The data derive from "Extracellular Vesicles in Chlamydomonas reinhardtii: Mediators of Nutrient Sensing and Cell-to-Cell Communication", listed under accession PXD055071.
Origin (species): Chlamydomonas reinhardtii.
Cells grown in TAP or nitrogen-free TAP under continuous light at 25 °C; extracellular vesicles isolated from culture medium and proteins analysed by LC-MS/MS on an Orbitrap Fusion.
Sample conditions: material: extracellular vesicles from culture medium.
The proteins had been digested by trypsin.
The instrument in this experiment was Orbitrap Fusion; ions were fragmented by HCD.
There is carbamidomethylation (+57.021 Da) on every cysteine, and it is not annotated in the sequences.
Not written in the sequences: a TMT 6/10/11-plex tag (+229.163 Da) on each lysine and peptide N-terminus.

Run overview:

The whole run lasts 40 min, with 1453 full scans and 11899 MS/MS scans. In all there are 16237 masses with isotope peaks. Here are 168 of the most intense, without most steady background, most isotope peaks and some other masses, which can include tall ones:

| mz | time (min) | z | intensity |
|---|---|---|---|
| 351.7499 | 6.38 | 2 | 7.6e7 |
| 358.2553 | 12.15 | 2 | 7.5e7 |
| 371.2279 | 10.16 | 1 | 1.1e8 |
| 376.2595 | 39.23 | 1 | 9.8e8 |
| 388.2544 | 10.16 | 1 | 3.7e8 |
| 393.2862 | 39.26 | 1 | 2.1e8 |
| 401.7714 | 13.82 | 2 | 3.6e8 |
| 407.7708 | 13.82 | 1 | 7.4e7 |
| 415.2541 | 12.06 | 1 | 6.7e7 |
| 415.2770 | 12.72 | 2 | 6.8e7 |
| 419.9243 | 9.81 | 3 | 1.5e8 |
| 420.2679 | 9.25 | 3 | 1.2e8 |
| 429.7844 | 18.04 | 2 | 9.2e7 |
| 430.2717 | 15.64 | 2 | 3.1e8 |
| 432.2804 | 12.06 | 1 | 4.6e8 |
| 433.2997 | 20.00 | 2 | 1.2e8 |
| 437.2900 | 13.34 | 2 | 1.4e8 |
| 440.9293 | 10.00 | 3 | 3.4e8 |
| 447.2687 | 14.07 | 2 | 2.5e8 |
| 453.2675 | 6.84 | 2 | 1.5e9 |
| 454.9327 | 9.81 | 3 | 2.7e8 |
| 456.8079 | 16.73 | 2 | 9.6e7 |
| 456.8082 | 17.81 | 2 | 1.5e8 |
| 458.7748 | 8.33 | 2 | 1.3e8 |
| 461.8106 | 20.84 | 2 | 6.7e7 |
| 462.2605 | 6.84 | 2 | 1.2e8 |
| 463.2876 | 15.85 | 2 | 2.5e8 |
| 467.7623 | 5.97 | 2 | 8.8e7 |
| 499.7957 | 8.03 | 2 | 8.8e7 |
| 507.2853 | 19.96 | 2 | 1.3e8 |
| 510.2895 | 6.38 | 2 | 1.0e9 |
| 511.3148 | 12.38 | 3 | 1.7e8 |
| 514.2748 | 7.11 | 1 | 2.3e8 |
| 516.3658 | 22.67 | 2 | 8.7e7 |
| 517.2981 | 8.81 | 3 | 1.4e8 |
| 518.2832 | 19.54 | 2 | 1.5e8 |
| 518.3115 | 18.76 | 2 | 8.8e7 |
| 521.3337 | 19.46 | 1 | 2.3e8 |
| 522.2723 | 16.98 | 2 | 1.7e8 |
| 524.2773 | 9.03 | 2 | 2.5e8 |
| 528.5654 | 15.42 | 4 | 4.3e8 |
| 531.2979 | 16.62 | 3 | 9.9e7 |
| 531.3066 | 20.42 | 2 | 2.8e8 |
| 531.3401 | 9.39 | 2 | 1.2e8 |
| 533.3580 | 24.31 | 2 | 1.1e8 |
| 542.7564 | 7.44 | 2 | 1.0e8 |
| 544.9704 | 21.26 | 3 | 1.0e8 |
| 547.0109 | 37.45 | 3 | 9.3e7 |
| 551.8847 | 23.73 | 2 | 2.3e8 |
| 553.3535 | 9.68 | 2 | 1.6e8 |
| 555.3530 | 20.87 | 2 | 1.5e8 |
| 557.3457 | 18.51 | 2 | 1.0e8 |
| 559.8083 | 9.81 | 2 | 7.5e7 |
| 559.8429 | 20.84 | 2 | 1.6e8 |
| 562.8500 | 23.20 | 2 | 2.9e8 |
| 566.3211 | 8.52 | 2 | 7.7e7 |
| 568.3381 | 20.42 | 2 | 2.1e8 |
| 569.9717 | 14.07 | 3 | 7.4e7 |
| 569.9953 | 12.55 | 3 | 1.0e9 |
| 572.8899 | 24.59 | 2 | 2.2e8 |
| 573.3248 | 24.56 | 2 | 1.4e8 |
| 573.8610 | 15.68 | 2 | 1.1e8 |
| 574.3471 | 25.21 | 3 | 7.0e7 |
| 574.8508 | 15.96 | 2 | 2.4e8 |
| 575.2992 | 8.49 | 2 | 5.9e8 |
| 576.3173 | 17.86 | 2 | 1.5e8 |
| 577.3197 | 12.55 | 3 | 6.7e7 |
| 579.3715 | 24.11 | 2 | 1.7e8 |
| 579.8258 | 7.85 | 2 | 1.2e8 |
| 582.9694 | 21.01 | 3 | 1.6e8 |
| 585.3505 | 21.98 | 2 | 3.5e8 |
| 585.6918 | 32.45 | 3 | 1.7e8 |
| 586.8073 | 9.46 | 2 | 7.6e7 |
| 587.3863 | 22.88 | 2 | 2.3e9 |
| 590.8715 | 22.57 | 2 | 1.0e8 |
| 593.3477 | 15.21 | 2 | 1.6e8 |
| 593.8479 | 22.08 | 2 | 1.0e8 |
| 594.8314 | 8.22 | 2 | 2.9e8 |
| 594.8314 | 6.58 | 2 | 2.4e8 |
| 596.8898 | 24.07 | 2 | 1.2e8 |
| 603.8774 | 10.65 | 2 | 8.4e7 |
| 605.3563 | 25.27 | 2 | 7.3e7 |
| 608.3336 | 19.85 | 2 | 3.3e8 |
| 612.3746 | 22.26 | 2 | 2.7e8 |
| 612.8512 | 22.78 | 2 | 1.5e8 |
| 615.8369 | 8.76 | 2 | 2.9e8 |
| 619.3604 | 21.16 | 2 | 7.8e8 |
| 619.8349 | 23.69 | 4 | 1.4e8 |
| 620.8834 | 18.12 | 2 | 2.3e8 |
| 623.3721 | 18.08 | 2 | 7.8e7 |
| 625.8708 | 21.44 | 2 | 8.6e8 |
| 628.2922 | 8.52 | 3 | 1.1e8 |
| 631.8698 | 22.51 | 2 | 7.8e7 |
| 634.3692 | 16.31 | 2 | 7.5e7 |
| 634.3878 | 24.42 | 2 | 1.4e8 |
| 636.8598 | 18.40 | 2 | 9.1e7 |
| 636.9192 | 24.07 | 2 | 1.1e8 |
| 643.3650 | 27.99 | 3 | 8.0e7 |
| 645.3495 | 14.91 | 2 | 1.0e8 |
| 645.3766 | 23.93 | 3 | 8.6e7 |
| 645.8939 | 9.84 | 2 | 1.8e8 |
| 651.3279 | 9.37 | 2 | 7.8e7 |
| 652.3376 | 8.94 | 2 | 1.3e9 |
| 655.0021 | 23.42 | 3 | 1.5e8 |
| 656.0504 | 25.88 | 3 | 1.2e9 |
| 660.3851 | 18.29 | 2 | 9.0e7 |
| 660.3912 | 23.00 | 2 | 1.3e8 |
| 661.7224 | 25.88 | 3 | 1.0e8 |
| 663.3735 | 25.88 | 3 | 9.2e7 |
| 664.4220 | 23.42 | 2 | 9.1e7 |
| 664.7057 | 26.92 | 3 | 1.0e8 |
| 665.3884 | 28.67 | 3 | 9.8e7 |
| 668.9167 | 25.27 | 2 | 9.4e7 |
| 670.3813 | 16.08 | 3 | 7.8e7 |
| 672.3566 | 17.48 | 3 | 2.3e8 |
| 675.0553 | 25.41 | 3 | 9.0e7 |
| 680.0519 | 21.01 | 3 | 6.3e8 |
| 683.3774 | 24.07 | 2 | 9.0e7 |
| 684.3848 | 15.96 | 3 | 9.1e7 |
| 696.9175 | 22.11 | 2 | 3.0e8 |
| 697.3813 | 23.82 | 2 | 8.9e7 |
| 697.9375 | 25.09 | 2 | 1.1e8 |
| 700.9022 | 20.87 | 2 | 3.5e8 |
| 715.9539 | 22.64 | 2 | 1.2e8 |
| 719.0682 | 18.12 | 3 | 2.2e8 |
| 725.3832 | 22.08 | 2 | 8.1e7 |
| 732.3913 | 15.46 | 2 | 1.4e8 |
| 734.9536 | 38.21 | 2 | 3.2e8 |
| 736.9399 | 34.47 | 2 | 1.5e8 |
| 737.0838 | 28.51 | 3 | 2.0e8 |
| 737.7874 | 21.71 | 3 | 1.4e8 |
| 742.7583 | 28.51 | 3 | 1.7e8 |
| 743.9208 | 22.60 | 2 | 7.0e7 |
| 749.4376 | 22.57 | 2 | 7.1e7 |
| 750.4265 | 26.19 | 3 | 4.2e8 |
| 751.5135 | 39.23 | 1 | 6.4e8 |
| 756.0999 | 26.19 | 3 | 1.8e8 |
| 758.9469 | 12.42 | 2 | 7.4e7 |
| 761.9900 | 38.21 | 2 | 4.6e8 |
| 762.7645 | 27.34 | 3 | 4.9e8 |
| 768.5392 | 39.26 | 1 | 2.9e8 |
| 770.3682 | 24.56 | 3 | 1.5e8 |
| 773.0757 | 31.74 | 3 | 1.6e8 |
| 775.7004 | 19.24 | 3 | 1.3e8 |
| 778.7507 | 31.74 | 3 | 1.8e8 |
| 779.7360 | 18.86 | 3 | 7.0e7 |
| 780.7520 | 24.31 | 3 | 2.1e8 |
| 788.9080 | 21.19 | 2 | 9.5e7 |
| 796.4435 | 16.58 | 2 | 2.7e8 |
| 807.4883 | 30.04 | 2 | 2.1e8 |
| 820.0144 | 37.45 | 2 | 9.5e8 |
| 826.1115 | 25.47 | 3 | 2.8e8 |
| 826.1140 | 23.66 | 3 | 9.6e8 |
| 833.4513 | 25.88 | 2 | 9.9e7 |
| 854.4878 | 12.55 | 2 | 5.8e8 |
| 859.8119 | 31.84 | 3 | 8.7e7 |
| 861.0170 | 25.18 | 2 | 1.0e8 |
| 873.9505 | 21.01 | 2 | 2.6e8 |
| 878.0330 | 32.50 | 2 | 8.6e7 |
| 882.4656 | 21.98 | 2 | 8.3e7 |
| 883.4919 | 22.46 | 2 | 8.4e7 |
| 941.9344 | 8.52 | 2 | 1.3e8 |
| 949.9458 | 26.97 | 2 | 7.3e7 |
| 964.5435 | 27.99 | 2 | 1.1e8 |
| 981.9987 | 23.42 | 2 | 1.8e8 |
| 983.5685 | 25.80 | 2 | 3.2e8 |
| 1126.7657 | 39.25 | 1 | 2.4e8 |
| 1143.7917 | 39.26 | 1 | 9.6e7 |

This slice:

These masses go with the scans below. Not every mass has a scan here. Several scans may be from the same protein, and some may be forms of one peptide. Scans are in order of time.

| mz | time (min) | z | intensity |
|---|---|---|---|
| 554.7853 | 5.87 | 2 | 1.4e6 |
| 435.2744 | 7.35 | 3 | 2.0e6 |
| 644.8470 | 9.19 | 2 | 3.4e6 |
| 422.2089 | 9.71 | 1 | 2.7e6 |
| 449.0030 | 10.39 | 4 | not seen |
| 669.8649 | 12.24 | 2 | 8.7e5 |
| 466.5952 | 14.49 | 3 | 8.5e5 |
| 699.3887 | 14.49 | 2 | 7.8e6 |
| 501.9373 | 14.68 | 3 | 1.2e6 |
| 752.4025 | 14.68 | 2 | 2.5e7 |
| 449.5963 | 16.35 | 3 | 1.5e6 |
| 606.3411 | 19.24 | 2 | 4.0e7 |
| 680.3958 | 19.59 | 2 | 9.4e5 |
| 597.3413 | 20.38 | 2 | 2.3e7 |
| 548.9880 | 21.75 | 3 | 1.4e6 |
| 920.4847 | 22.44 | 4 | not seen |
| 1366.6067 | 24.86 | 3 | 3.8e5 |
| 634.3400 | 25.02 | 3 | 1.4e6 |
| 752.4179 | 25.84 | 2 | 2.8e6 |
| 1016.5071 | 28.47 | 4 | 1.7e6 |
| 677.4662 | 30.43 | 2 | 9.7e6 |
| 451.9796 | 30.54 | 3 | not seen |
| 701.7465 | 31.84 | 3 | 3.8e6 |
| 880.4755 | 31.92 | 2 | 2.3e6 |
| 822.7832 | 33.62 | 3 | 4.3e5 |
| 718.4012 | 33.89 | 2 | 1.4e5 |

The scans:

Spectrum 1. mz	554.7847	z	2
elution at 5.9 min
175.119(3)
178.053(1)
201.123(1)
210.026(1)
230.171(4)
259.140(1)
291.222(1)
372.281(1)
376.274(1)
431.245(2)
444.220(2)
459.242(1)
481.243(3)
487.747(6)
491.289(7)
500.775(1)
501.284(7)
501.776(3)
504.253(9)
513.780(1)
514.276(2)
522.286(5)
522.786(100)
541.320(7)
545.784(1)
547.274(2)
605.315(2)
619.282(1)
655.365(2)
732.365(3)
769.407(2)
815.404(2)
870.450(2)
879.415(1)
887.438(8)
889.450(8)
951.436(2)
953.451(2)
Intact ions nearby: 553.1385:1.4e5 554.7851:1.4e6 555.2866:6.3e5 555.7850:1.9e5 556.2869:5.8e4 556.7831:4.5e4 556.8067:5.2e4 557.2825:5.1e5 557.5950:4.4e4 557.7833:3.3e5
Peak annotations:
- 175.119: y1
- 230.171: intact tag
- 259.140: y2-NH3
- 504.253: y4
- 522.786: precursor-CH4SO++
- 541.320: b3-CH4SO
- 545.784: precursor-H2O++
- 605.315: b3
- 619.282: y5
- 655.365: b4-CH4SO
- 732.365: y6
- 769.407: b5-CH4SO
- 870.450: b6-CH4SO
Best candidate: M[Oxidation]LDNNTR
Certainty: probable, 90%

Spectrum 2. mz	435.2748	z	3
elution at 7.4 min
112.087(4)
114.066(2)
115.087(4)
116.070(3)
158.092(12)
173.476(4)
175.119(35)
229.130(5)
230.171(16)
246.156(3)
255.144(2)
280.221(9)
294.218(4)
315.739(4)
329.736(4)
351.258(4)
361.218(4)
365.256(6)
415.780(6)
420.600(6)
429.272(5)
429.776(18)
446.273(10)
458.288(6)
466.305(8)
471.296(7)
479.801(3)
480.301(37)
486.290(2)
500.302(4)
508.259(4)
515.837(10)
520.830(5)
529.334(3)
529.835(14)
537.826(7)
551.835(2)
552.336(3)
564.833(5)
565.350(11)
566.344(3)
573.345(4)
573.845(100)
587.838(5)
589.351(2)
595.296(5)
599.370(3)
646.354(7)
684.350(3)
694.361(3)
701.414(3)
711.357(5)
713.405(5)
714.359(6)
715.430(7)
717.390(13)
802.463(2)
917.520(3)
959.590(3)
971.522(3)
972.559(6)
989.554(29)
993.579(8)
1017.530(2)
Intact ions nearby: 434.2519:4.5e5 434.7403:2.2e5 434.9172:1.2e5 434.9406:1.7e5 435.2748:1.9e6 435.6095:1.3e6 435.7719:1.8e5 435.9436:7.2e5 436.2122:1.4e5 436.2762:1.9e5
Peak annotations:
- 112.087: R-NH3 immonium
- 158.092: y1-NH3
- 175.119: y1
- 229.130: y2-NH3
- 230.171: intact tag
- 246.156: y2
- 294.218: b1++
- 329.736: b2++
- 365.256: b3++
- 429.272: precursor-H2O+++
- 429.776: b4++
- 446.273: y4
- 471.296: b5-H2O++
- 480.301: b5++
- 520.830: b6-H2O++
- 529.835: b6++
- 565.350: b7++
- 646.354: y6
- 717.390: y7
- 959.590: b5
Best candidate: KAAETVAR
Certainty: confident, 99%

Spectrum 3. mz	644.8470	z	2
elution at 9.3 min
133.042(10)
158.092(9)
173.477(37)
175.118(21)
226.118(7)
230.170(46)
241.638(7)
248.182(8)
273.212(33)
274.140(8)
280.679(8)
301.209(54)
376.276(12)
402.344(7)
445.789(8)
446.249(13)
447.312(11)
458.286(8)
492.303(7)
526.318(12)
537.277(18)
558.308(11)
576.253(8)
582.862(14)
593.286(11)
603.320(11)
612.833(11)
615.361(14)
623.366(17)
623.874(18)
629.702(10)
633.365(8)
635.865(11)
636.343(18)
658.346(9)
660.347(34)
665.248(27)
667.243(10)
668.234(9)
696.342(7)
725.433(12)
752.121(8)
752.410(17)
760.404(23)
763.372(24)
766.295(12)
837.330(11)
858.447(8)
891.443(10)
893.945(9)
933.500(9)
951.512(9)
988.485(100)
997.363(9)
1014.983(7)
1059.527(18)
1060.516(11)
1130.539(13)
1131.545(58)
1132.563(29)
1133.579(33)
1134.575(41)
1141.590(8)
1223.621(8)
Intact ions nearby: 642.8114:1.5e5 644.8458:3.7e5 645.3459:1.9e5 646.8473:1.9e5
Peak annotations:
- 158.092: y1-NH3
- 175.118: y1
- 230.170: intact tag
- 273.212: a1
- 301.209: b1
- 526.318: b3
- 537.277: y4
- 623.366: b4
- 636.343: precursor-NH3++
- 752.410: b5
- 763.372: y6
- 891.443: y7
- 933.500: b7-H2O
- 951.512: b7
- 988.485: y8
Best candidate: APQPEAQYR
Certainty: confident, 99%

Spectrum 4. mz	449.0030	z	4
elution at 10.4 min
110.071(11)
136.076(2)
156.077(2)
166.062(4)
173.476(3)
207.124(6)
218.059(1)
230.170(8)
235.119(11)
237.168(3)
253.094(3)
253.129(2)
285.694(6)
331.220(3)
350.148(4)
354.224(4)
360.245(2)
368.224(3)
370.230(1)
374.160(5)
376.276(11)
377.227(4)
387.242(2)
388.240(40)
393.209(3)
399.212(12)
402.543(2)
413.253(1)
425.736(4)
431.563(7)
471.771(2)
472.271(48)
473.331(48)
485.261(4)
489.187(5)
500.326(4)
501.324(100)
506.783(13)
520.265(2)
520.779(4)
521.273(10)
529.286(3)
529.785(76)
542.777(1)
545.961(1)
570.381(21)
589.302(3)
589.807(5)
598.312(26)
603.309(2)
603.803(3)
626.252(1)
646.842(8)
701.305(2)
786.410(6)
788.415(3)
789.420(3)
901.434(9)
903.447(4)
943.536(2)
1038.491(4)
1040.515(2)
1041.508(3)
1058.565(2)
Peak annotations:
- 110.071: H immonium
- 207.124: internal PH-CO
- 218.059: internal GC
- 230.170: intact tag
- 235.119: internal PH
- 237.168: y2++
- 253.094: internal HN[Deamidated]
- 285.694: y3++
- 331.220: b1
- 350.148: internal PHN[Deamidated]
- 360.245: a2
- 368.224: b5++
- 370.230: b2-H2O
- 374.160: internal GCR
- 376.276: y1
- 388.240: b2
- 399.212: y8+++
- 425.736: b6++
- 431.563: y9+++
- 472.271: y6++
- 473.331: y2
- 489.187: internal N[Deamidated]GCR
- 501.324: b3
- 521.273: y7-NH3++
- 529.785: y7++
- 570.381: y3
- 589.807: y8-NH3++
- 598.312: y8++
- 603.309: b9-H2O++
- 603.803: b9-NH3++
- 646.842: y9++
- 943.536: y6
- 1058.565: y7
Best candidate: TGIPHN[Deamidated]GCRPPK
Certainty: confident, 99%

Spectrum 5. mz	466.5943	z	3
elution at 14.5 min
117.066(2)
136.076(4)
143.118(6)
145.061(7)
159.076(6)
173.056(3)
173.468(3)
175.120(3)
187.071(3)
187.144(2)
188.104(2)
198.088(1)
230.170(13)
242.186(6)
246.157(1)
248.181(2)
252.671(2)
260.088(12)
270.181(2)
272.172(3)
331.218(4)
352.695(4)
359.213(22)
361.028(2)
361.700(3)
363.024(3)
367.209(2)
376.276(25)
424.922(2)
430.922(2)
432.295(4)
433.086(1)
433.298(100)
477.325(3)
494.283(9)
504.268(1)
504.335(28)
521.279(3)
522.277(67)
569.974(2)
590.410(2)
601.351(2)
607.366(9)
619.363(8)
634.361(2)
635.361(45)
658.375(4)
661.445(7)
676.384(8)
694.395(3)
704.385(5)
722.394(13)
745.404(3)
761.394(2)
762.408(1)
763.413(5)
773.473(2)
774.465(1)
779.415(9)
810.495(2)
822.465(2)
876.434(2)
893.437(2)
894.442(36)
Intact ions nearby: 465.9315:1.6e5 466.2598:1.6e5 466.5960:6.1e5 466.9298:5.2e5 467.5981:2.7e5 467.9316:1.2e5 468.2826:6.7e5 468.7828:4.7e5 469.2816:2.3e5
Peak annotations:
- 117.066: internal SG-CO
- 136.076: Y immonium
- 145.061: internal SG
- 159.076: internal DA-CO
- 173.056: internal GD
- 187.071: internal DA
- 230.170: intact tag
- 252.671: y3++
- 260.088: internal SGD
- 331.218: a1
- 359.213: b1
- 376.276: y1
- 433.298: y2
- 494.283: a2
- 504.268: b2-H2O
- 504.335: y3
- 522.277: b2
- 601.351: y4-H2O
- 607.366: a3
- 619.363: y4
- 635.361: b3
- 658.375: y5-H2O
- 676.384: y5
- 694.395: a4
- 704.385: b4-H2O
- 722.394: b4
- 745.404: y6-H2O
- 763.413: y6
- 779.415: b5
- 876.434: b6-H2O
- 894.442: b6
Best candidate: EYLSGDAGK
Certainty: confident, 99%

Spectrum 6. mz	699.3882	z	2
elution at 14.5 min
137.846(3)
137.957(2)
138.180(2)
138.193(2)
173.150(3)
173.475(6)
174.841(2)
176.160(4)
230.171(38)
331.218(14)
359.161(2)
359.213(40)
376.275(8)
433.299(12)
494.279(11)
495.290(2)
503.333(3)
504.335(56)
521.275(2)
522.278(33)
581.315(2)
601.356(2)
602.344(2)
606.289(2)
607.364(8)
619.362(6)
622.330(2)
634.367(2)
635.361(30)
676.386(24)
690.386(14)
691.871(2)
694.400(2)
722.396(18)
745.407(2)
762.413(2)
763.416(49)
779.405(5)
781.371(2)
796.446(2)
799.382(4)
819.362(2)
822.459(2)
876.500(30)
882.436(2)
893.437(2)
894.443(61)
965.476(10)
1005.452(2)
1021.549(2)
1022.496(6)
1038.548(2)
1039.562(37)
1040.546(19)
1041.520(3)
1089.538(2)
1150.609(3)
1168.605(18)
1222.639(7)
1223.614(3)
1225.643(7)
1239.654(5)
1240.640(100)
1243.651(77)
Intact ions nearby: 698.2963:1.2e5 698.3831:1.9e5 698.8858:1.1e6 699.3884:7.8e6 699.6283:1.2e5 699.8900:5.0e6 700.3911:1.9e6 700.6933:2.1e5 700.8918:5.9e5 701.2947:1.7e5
The same neutral mass as scan 5, at another charge and at about the same time. Shared peaks include scan 5's b4, b6, y1, y2, y3, y4, y5 and y6.
Peak annotations:
- 230.171: intact tag
- 331.218: a1
- 359.213: b1
- 376.275: y1
- 433.299: y2
- 494.279: a2
- 504.335: y3
- 522.278: b2
- 601.356: y4-H2O
- 607.364: a3
- 619.362: y4
- 635.361: b3
- 676.386: y5
- 690.386: precursor-H2O++
- 694.400: a4
- 722.396: b4
- 745.407: y6-H2O
- 763.416: y6
- 876.500: y7
- 894.443: b6
- 965.476: b7
- 1021.549: y8-H2O
- 1022.496: b8
- 1039.562: y8
Best candidate: EYLSGDAGK
Certainty: confident, 99%

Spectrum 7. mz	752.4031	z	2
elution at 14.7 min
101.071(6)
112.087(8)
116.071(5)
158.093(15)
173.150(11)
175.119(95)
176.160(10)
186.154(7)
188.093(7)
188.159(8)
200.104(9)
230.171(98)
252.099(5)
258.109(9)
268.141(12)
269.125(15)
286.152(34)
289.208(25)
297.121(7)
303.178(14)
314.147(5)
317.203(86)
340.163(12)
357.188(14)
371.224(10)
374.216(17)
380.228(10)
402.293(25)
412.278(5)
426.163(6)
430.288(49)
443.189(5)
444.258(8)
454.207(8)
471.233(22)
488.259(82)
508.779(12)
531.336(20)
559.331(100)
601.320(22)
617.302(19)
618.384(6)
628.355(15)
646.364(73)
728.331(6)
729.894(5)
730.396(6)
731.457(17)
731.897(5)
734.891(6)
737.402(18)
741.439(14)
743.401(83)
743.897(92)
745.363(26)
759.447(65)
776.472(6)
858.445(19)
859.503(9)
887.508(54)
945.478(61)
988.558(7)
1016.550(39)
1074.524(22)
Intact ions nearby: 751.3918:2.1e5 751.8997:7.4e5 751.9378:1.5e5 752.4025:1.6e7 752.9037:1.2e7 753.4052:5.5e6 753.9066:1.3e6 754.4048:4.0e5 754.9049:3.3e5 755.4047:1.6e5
Peak annotations:
- 101.071: Q immonium
- 112.087: R-NH3 immonium
- 158.093: y1-NH3
- 175.119: y1
- 200.104: internal AQ
- 230.171: intact tag
- 258.109: internal QE
- 286.152: y2-NH3
- 289.208: a1
- 303.178: y2
- 314.147: internal NAQ
- 317.203: b1
- 357.188: y3-NH3
- 374.216: y3
- 402.293: a2
- 412.278: b2-H2O
- 430.288: b2
- 443.189: internal QENA
- 471.233: y4-NH3
- 488.259: y4
- 531.336: a3
- 559.331: b3
- 617.302: y5
- 628.355: b4-H2O
- 646.364: b4
- 728.331: y6-NH3
- 731.457: a5
- 741.439: b5-H2O
- 743.401: precursor-H2O++
- 743.897: precursor-NH3++
- 745.363: y6
- 759.447: b5
- 858.445: y7
- 887.508: b6
- 945.478: y8
- 988.558: a7
- 1016.550: b7
- 1074.524: y9
Best candidate: SLESLQENAQR
Certainty: confident, 99%

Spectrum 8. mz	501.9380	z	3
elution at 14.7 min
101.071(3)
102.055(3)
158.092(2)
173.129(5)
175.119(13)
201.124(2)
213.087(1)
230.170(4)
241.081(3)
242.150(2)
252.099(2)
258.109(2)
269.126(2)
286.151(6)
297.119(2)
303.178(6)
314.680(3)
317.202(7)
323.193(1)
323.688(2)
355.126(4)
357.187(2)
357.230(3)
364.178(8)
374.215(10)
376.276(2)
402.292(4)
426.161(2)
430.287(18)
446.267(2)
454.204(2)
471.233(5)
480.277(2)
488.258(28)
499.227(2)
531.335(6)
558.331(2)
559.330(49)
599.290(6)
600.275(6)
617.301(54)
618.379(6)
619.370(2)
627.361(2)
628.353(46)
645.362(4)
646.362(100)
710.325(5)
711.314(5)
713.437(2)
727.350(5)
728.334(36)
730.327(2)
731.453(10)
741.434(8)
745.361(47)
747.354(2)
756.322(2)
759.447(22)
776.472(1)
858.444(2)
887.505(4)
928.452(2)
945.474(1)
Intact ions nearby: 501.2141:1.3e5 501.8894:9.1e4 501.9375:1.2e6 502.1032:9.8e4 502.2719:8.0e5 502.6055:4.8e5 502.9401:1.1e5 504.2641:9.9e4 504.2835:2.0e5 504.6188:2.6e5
Same neutral mass as scan 7, at another charge and at about the same time. The peaks in common include scan 7's y1, y2, y3, y4, y5, y6, y7 and y8.
Peak annotations:
- 101.071: Q immonium
- 102.055: E immonium
- 158.092: y1-NH3
- 173.129: internal SL-CO
- 175.119: y1
- 201.124: internal SL
- 230.170: intact tag
- 242.150: internal LQ
- 258.109: internal QE
- 286.151: y2-NH3
- 303.178: y2
- 317.202: b1
- 357.187: y3-NH3
- 364.178: y6-H2O++
- 374.215: y3
- 402.292: a2
- 430.287: b2
- 471.233: y4-NH3
- 488.258: y4
- 531.335: a3
- 559.330: b3
- 599.290: y5-H2O
- 600.275: y5-NH3
- 617.301: y5
- 628.353: b4-H2O
- 646.362: b4
- 727.350: y6-H2O
- 728.334: y6-NH3
- 731.453: a5
- 741.434: b5-H2O
- 745.361: y6
- 759.447: b5
- 858.444: y7
- 887.505: b6
- 928.452: y8-NH3
- 945.474: y8
Best candidate: SLESLQENAQR
Certainty: confident, 99%

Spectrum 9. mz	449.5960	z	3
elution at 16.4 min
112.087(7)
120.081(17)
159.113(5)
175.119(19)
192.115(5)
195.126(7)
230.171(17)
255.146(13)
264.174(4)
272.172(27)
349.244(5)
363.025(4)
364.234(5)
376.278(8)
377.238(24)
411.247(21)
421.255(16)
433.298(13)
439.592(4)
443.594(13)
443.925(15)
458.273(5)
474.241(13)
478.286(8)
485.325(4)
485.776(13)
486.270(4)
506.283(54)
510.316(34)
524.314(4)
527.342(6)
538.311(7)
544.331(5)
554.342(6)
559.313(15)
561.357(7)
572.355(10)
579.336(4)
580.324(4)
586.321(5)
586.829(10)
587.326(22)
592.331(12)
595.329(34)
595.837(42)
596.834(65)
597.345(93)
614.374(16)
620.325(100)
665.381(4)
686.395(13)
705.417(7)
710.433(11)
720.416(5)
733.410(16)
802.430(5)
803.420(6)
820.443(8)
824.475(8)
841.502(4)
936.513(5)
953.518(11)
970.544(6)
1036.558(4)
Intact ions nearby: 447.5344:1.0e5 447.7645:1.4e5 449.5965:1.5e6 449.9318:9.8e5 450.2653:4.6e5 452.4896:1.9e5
Peak annotations:
- 112.087: R-NH3 immonium
- 120.081: F immonium
- 175.119: y1
- 230.171: intact tag
- 255.146: y2-NH3
- 264.174: y4++
- 272.172: y2
- 349.244: a1
- 364.234: y6++
- 377.238: b1
- 411.247: y3-NH3
- 421.255: y7++
- 443.594: precursor-H2O+++
- 443.925: precursor-NH3+++
- 478.286: a2
- 485.776: y8++
- 506.283: b2
- 510.316: y4-NH3
- 527.342: y4
- 538.311: b7++
- 592.331: a3
- 597.345: y5-NH3
- 614.374: y5
- 620.325: b3
- 705.417: a4
- 710.433: y6-NH3
- 733.410: b4
- 802.430: b5-H2O
- 803.420: b5-NH3
- 820.443: b5
- 824.475: y7-NH3
- 841.502: y7
- 953.518: y8-NH3
- 970.544: y8
Best candidate: FENLSVRPR
Certainty: confident, 99%

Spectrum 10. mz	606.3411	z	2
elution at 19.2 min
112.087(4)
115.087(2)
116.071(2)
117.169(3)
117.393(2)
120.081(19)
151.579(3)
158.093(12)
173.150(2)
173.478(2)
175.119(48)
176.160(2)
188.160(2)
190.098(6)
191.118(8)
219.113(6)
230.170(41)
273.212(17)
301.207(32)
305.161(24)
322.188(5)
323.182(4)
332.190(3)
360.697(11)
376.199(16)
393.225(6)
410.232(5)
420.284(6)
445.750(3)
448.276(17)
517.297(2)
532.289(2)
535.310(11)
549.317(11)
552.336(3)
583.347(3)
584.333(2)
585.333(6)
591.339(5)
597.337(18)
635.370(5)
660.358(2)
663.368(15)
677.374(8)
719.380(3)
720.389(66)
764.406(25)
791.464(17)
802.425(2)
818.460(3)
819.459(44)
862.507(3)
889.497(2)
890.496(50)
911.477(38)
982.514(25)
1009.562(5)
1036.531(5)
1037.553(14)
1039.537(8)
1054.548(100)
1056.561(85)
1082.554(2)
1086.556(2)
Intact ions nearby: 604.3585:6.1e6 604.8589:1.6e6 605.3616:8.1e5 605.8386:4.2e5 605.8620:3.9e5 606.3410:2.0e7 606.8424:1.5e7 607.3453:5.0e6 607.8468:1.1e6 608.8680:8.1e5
Peak annotations:
- 112.087: R-NH3 immonium
- 120.081: F immonium
- 158.093: y1-NH3
- 175.119: y1
- 191.118: internal AF-CO
- 219.113: internal AF
- 230.170: intact tag
- 273.212: a1
- 301.207: b1
- 305.161: y2-NH3
- 322.188: y2
- 376.199: y3-NH3
- 393.225: y3
- 420.284: a2
- 448.276: b2
- 517.297: b3-H2O
- 532.289: y5-NH3
- 535.310: b3
- 549.317: y5
- 597.337: precursor-H2O++
- 635.370: a4
- 663.368: b4
- 677.374: y6
- 720.389: b5
- 764.406: y7
- 791.464: a6
- 802.425: b6-NH3
- 819.459: b6
- 890.496: b7
- 911.477: y8
Best candidate: AFSQGVAFR
Certainty: confident, 99%

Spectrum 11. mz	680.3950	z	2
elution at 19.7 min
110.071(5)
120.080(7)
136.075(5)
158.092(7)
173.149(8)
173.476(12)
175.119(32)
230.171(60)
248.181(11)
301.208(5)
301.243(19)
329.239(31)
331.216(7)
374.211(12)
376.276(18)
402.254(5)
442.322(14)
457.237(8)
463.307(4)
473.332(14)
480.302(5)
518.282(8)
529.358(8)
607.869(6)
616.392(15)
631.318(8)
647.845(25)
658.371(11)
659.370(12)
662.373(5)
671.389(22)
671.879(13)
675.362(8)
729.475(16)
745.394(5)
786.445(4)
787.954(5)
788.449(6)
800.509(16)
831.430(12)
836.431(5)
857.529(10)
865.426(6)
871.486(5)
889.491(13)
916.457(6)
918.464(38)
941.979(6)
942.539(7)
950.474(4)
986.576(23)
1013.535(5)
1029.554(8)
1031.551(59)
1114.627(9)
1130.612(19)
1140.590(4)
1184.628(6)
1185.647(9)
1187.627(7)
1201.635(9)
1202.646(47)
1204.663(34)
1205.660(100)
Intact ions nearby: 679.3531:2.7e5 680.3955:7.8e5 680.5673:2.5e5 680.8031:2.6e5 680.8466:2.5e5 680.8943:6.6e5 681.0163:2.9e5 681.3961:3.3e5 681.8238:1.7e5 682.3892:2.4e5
Peak annotations:
- 158.092: y1-NH3
- 175.119: y1
- 230.171: intact tag
- 301.243: a1
- 329.239: b1
- 374.211: y3
- 442.322: b2
- 529.358: b3
- 616.392: b4
- 631.318: y6
- 671.389: precursor-H2O++
- 671.879: precursor-NH3++
- 729.475: b5
- 800.509: b6
- 831.430: y8
- 857.529: b7
- 918.464: y9
- 986.576: b8
- 1013.535: y10-H2O
- 1031.551: y10
- 1114.627: b9
Best candidate: VLSSLAGEQAR
Certainty: confident, 99%

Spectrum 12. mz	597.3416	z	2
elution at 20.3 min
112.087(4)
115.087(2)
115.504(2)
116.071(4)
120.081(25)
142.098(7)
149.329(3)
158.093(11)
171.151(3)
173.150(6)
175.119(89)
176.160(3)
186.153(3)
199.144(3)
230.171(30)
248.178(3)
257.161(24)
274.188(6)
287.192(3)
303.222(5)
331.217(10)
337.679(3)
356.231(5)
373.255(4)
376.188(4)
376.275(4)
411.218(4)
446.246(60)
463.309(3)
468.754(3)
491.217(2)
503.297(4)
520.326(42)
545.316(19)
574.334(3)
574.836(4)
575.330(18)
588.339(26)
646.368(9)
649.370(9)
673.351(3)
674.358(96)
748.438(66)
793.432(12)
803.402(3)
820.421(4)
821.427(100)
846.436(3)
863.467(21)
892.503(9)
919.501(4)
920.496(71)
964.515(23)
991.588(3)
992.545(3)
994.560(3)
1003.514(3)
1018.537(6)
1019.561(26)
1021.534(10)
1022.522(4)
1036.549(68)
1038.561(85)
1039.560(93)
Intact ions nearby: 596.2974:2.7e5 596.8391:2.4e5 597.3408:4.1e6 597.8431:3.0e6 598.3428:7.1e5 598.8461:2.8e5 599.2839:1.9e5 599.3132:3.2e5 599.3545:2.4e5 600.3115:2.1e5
Peak annotations:
- 112.087: R-NH3 immonium
- 120.081: F immonium
- 158.093: y1-NH3
- 171.151: internal VV-CO
- 175.119: y1
- 199.144: internal VV
- 230.171: intact tag
- 257.161: y2-NH3
- 274.188: y2
- 303.222: a1
- 331.217: b1
- 356.231: y3-NH3
- 373.255: y3
- 376.188: internal VEF
- 446.246: b2
- 491.217: internal DVEF
- 503.297: y4-NH3
- 520.326: y4
- 545.316: b3
- 588.339: precursor-H2O++
- 646.368: a4
- 649.370: y5
- 674.358: b4
- 748.438: y6
- 793.432: a5
- 821.427: b5
- 846.436: y7-NH3
- 863.467: y7
- 892.503: a6
- 920.496: b6
- 1019.561: b7
Best candidate: TDVEFVVR
Certainty: confident, 99%

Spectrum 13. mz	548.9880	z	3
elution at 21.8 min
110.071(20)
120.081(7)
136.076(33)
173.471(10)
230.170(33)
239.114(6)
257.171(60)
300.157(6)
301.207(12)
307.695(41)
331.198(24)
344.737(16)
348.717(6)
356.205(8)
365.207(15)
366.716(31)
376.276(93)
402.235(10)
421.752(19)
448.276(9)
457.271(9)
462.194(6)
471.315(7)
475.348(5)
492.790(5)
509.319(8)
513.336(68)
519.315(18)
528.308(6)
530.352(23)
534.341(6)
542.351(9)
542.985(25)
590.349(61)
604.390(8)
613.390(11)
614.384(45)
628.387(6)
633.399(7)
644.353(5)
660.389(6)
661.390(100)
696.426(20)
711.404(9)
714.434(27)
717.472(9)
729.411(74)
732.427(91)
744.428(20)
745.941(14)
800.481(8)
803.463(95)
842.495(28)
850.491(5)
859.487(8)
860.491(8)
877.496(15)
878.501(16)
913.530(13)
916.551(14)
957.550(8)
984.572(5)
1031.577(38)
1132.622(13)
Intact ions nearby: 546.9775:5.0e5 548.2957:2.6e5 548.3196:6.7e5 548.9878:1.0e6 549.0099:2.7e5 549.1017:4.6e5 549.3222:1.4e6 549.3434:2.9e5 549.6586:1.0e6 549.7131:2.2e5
Peak annotations:
- 110.071: H immonium
- 120.081: F immonium
- 230.170: intact tag
- 239.114: internal TH
- 257.171: y2++
- 300.157: internal ALD
- 301.207: b1
- 307.695: y3++
- 356.205: y4-H2O++
- 365.207: y4++
- 376.276: y1
- 421.752: y5++
- 448.276: b2
- 457.271: y6++
- 492.790: y7++
- 513.336: y2
- 519.315: b3
- 528.308: y8++
- 542.985: precursor-H2O+++
- 590.349: b4
- 614.384: y3
- 661.390: b5
- 711.404: y4-H2O
- 729.411: y4
- 732.427: b6
- 803.463: b7
- 842.495: y5
- 913.530: y6
- 916.551: b8
- 984.572: y7
- 1031.577: b9
- 1132.622: b10
Best candidate: AFAAAAALDTHK
Certainty: confident, 99%

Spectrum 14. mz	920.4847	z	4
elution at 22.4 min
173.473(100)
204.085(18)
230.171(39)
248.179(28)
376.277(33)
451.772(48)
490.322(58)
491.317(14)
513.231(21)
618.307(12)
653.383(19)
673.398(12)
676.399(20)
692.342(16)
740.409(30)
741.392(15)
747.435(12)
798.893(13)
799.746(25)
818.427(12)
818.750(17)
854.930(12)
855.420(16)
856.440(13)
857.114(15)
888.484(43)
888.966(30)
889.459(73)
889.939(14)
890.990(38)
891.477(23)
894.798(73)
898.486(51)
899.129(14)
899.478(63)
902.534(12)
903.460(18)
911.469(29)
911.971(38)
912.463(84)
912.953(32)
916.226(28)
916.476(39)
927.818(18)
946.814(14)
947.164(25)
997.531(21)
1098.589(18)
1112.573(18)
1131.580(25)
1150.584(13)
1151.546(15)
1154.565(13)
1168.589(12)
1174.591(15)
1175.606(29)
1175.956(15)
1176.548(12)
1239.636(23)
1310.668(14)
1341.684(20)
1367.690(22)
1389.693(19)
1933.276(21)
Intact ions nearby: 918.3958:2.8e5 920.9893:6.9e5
Peak annotations:
- 230.171: intact tag
- 376.277: y1
- 451.772: b4++
- 490.322: y2
- 653.383: y3
- 740.409: y4
- 741.392: b9++
- 798.893: b10++
- 799.746: b15+++
- 818.750: b16+++
- 854.930: y14-NH3++
- 856.440: b17+++
- 894.798: b18+++
- 898.486: y6
- 902.534: b4
- 916.226: precursor-NH3++++
- 916.476: precursor-NH3++++ M+1
- 927.818: b19+++
- 946.814: b20+++
- 1112.573: y8
- 1341.684: b18++
Best candidate: AKEN[Deamidated]ATYEDDKLQSDGLDVGTSYNK
Certainty: probable, 95%

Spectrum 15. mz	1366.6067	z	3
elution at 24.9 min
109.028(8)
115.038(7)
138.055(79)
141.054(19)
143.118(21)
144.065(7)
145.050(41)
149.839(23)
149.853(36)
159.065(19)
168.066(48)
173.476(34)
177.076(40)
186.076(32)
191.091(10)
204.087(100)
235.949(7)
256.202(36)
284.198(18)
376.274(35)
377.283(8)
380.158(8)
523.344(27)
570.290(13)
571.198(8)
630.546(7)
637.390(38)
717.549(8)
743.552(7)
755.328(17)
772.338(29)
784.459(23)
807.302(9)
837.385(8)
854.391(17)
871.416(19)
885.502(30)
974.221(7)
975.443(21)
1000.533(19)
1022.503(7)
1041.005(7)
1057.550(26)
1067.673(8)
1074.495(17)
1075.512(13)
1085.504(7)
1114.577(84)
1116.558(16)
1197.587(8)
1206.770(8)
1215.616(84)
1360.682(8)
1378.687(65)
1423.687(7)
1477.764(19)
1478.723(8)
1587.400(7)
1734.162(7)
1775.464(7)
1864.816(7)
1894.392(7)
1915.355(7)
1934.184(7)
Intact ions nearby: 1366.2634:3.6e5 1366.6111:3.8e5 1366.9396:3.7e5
Peak annotations: none made
Best candidate: no confident match

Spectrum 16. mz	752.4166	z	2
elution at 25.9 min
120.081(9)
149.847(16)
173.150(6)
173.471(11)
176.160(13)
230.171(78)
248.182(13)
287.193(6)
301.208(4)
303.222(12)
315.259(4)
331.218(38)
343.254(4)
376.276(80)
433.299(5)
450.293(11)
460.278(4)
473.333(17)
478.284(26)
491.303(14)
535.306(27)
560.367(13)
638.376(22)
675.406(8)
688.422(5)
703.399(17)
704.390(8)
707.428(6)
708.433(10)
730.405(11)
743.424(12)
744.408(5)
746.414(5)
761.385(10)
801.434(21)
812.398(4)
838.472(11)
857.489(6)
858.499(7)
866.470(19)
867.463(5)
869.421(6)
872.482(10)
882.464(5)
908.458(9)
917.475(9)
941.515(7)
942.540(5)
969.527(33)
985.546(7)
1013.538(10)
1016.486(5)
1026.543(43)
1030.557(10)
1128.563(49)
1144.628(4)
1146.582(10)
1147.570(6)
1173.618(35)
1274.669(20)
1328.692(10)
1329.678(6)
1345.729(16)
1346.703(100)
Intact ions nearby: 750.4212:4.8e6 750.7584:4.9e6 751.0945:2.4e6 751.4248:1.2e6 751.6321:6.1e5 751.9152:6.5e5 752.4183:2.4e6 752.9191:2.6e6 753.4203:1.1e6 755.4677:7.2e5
Peak annotations:
- 120.081: F immonium
- 230.171: intact tag
- 303.222: a1
- 331.218: b1
- 376.276: y1
- 450.293: a2
- 460.278: b2-H2O
- 478.284: b2
- 491.303: y2
- 535.306: b3
- 638.376: y3
- 675.406: a5
- 703.399: b5
- 743.424: precursor-H2O++
- 801.434: y4
- 838.472: a6
- 866.470: b6
- 872.482: y5
- 969.527: y6
- 1013.538: b7
- 1026.543: y7
- 1128.563: b8
- 1173.618: y8
Best candidate: TFGPAYFDK
Certainty: confident, 99%

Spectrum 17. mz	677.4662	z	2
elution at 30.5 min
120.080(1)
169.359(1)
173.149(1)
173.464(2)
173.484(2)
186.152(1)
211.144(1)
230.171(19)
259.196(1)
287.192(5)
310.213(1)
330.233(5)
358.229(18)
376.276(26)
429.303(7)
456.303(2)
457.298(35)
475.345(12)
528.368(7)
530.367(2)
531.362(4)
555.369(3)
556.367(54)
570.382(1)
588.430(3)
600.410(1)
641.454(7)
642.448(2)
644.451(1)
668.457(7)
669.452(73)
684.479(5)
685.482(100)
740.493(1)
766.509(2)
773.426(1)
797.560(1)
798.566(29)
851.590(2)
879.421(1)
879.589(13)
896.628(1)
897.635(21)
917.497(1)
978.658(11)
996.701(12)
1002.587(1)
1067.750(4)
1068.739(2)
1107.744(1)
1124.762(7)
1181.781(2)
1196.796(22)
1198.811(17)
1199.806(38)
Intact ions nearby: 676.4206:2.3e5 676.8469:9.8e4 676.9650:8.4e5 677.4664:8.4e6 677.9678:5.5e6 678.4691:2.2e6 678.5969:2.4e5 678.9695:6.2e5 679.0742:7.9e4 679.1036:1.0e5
Peak annotations:
- 211.144: internal LP
- 230.171: intact tag
- 259.196: a1
- 287.192: b1
- 310.213: internal VLP
- 330.233: a2
- 358.229: b2
- 376.276: y1
- 429.303: a3
- 457.298: b3
- 475.345: y2
- 528.368: a4
- 556.367: b4
- 588.430: y3
- 641.454: a5
- 668.457: precursor-H2O++
- 669.452: b5
- 685.482: y4
- 766.509: b6
- 798.566: y5
- 851.590: a7
- 879.589: b7
- 897.635: y6
- 978.658: b8
- 996.701: y7
- 1067.750: y8
Best candidate: GAVVLPLVK
Certainty: confident, 99%

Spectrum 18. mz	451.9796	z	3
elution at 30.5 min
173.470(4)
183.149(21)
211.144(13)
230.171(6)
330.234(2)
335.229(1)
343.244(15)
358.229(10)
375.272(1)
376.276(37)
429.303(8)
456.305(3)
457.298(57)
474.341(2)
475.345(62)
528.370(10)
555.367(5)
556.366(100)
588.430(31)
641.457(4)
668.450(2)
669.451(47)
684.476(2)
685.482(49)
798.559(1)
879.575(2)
The same neutral mass as scan 17, at another charge and at about the same time. The peaks in common include scan 17's b3, b4, b5, y1, y2, y3, y4 and y5.
Peak annotations:
- 183.149: internal LP-CO
- 211.144: internal LP
- 230.171: intact tag
- 330.234: a2
- 343.244: y4++
- 358.229: b2
- 376.276: y1
- 429.303: a3
- 457.298: b3
- 475.345: y2
- 528.370: a4
- 556.366: b4
- 588.430: y3
- 641.457: a5
- 668.450: y4-NH3
- 669.451: b5
- 685.482: y4
- 798.559: y5
Best candidate: GAVVLPLVK
Certainty: confident, 99%

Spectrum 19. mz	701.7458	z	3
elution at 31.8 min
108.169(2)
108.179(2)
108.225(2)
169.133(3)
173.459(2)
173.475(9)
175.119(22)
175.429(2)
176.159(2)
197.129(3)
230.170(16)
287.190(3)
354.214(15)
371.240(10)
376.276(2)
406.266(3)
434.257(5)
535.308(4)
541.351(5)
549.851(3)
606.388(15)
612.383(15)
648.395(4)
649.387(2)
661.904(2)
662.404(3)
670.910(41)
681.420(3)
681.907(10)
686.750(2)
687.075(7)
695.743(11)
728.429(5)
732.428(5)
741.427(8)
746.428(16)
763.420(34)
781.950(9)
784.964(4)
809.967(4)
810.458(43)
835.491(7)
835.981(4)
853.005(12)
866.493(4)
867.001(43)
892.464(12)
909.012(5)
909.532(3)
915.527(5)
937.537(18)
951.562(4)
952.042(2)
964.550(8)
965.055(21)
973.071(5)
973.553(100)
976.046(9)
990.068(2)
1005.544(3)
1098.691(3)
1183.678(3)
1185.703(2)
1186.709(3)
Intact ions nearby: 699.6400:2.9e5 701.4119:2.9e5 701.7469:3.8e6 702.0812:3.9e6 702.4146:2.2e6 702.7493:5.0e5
Peak annotations:
- 169.133: internal PV-CO
- 175.119: y1
- 197.129: internal PV
- 230.170: intact tag
- 287.190: b1
- 354.214: y3-NH3
- 371.240: y3
- 406.266: a2
- 434.257: b2
- 535.308: b3
- 541.351: y5
- 549.851: y8++
- 606.388: y9++
- 612.383: y6
- 648.395: b4
- 661.904: y10-H2O++
- 662.404: y10-H2O++ M+1
- 670.910: y10++
- 681.907: b8++
- 695.743: precursor-H2O+++
- 728.429: y11++
- 741.427: y7
- 746.428: b9++
- 763.420: b5
- 781.950: b10++
- 784.964: y12++
- 810.458: b11++
- 835.491: y13++
- 867.001: b12++
- 892.464: b6
- 915.527: b13++
- 965.055: b14++
- 1005.544: b7
- 1098.691: y8
Best candidate: GFTLDELKEAGIPVR
Certainty: confident, 99%

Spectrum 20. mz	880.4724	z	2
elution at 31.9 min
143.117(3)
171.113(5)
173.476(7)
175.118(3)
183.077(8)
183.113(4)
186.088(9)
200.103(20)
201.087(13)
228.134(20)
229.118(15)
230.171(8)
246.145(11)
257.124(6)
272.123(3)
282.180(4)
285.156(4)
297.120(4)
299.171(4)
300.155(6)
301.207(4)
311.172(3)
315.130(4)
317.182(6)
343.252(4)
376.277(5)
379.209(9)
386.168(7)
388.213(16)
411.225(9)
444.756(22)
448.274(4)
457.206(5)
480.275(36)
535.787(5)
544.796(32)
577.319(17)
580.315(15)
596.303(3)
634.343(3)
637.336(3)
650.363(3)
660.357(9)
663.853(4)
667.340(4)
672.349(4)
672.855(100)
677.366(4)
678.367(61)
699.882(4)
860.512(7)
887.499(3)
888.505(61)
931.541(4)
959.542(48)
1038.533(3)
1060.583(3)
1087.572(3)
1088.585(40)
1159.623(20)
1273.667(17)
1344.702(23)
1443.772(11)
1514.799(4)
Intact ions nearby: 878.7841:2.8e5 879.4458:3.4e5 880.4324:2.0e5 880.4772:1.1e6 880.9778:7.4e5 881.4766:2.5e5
Peak annotations:
- 143.117: internal AV-CO
- 171.113: internal AV
- 183.077: internal AE-H2O
- 186.088: internal AN
- 200.103: internal AQ
- 201.087: internal AE
- 228.134: y2-H2O
- 229.118: y2-NH3
- 230.171: intact tag
- 246.145: y2
- 257.124: internal ANA
- 272.123: internal AEA
- 282.180: internal PLA
- 285.156: internal NAV
- 297.120: internal EAN-H2O
- 299.171: y3-H2O
- 300.155: y3-NH3
- 301.207: b1
- 315.130: internal EAN
- 317.182: y3
- 386.168: internal AEAN
- 411.225: internal PLAE
- 448.274: b2
- 577.319: b3
- 596.303: internal PLAEAN
- 660.357: b4-H2O
- 678.367: b4
- 860.512: a6
- 888.505: b6
- 931.541: a7
- 959.542: b7
- 1060.583: a8
- 1088.585: b8
- 1159.623: b9
- 1273.667: b10
- 1344.702: b11
- 1443.772: b12
- 1514.799: b13
Best candidate: AFETPLAEANAVAQV
Certainty: confident, 99%

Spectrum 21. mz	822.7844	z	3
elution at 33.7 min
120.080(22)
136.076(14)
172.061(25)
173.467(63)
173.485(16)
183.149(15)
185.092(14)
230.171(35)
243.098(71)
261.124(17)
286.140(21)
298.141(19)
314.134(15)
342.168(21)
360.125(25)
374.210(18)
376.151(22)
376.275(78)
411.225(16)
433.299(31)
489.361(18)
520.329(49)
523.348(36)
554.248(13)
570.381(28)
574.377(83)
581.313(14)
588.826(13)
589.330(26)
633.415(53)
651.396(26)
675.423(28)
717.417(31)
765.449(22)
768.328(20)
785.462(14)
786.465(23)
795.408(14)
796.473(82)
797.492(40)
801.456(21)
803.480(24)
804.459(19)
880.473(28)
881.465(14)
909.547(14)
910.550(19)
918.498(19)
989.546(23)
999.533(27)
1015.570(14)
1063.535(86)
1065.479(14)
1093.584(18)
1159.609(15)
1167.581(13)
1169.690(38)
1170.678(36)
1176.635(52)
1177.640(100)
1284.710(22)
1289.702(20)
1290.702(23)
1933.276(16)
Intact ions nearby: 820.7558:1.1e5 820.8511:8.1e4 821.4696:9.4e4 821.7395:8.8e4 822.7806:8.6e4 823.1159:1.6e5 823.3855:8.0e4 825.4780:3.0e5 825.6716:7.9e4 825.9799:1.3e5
Peak annotations:
- 120.080: F immonium
- 230.171: intact tag
- 286.140: internal GDL
- 374.210: internal ILM[Oxidation]
- 376.275: y1
- 523.348: y2
- 570.381: b3
- 589.330: y8++
- 651.396: y3
- 717.417: b4
- 765.449: y4
- 801.456: precursor-CH4SO+++
- 804.459: b5
- 880.473: y5
- 999.533: b8-CH4SO
- 1063.535: b8
- 1159.609: b9-NH3
- 1176.635: b9
- 1177.640: y8
- 1289.702: b10
- 1290.702: y9
Best candidate: NILM[Oxidation]SSGDLLPSLN[Deamidated]NQFK
Certainty: probable, 95%

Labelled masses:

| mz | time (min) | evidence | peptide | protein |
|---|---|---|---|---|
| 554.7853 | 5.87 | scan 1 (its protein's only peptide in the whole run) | M[Oxidation]LDNNTR | PhoD-like phosphatase domain-containing protein (A0A2K3DYB4) (rests on one peptide) |
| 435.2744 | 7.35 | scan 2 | KAAETVAR | rps11 |
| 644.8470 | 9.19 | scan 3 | APQPEAQYR | Uncharacterized protein (A0A2K3CS97) |
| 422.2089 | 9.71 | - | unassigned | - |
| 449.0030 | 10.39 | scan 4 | TGIPHN[Deamidated]GCRPPK | rps11 |
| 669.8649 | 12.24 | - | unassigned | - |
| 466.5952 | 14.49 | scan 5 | EYLSGDAGK | Uncharacterized protein (A0A2K3DBL0) |
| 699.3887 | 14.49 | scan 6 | EYLSGDAGK | Uncharacterized protein (A0A2K3DBL0) |
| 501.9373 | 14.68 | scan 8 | SLESLQENAQR | 60S ribosomal protein L13 (A8IUV7) |
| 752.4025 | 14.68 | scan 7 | SLESLQENAQR | 60S ribosomal protein L13 (A8IUV7) |
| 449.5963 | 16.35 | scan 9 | FENLSVRPR | Uncharacterized protein (A0A2K3DBL0) |
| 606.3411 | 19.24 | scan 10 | AFSQGVAFR | VLE |
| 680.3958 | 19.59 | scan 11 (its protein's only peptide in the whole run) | VLSSLAGEQAR | SRCR domain-containing protein (A0A2K3DPQ3) (rests on one peptide) |
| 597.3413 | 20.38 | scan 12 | TDVEFVVR | VLE |
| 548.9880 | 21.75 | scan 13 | AFAAAAALDTHK | Uncharacterized protein (A0A2K3CS97) |
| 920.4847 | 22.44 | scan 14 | AKEN[Deamidated]ATYEDDKLQSDGLDVGTSYNK | Uncharacterized protein (A0A2K3DBL0) |
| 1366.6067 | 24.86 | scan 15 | unassigned | - |
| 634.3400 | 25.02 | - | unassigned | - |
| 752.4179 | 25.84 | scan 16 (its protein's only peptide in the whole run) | TFGPAYFDK | Phosphate transporter (A0A2K3E3U8) (rests on one peptide) |
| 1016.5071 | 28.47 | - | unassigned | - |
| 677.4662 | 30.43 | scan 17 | GAVVLPLVK | 60S ribosomal protein L13 (A8IUV7) |
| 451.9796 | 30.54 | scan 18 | GAVVLPLVK | 60S ribosomal protein L13 (A8IUV7) |
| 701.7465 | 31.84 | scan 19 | GFTLDELKEAGIPVR | 60S ribosomal protein L13 (A8IUV7) |
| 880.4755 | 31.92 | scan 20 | AFETPLAEANAVAQV | 60S ribosomal protein L13 (A8IUV7) |
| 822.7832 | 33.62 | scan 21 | NILM[Oxidation]SSGDLLPSLN[Deamidated]NQFK | VLE |
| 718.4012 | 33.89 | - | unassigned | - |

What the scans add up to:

- Scans 2 and 4: 2 peptides of Small ribosomal subunit protein uS11c (rps11, Q7YKX3). These scans cover residues 66-73 and 115-126 of its 130 residues.
- Scans 3 and 13: 2 peptides of Uncharacterized protein (CHLRE_16g695050v5, A0A2K3CS97). These scans cover residues 2-10 and 270-281 of its 734 residues.
- Scans 5, 6, 9 and 14: 3 peptides of Uncharacterized protein (CHLRE_10g456600v5, A0A2K3DBL0). These scans cover residues 28-52, 402-410 and 989-997 of its 1380 residues.
- Scans 7, 8, 17, 18, 19 and 20: 4 peptides of 60S ribosomal protein L13 (CHLRE_14g630100v5, A8IUV7). These scans cover residues 74-88, 105-115, 135-149 and 151-159 of its 218 residues.
- Scans 10, 12 and 21: 3 peptides of Subtilase-like serine protease (VLE, A9ZNH0). These scans cover residues 139-146, 517-534 and 820-828 of its 1117 residues.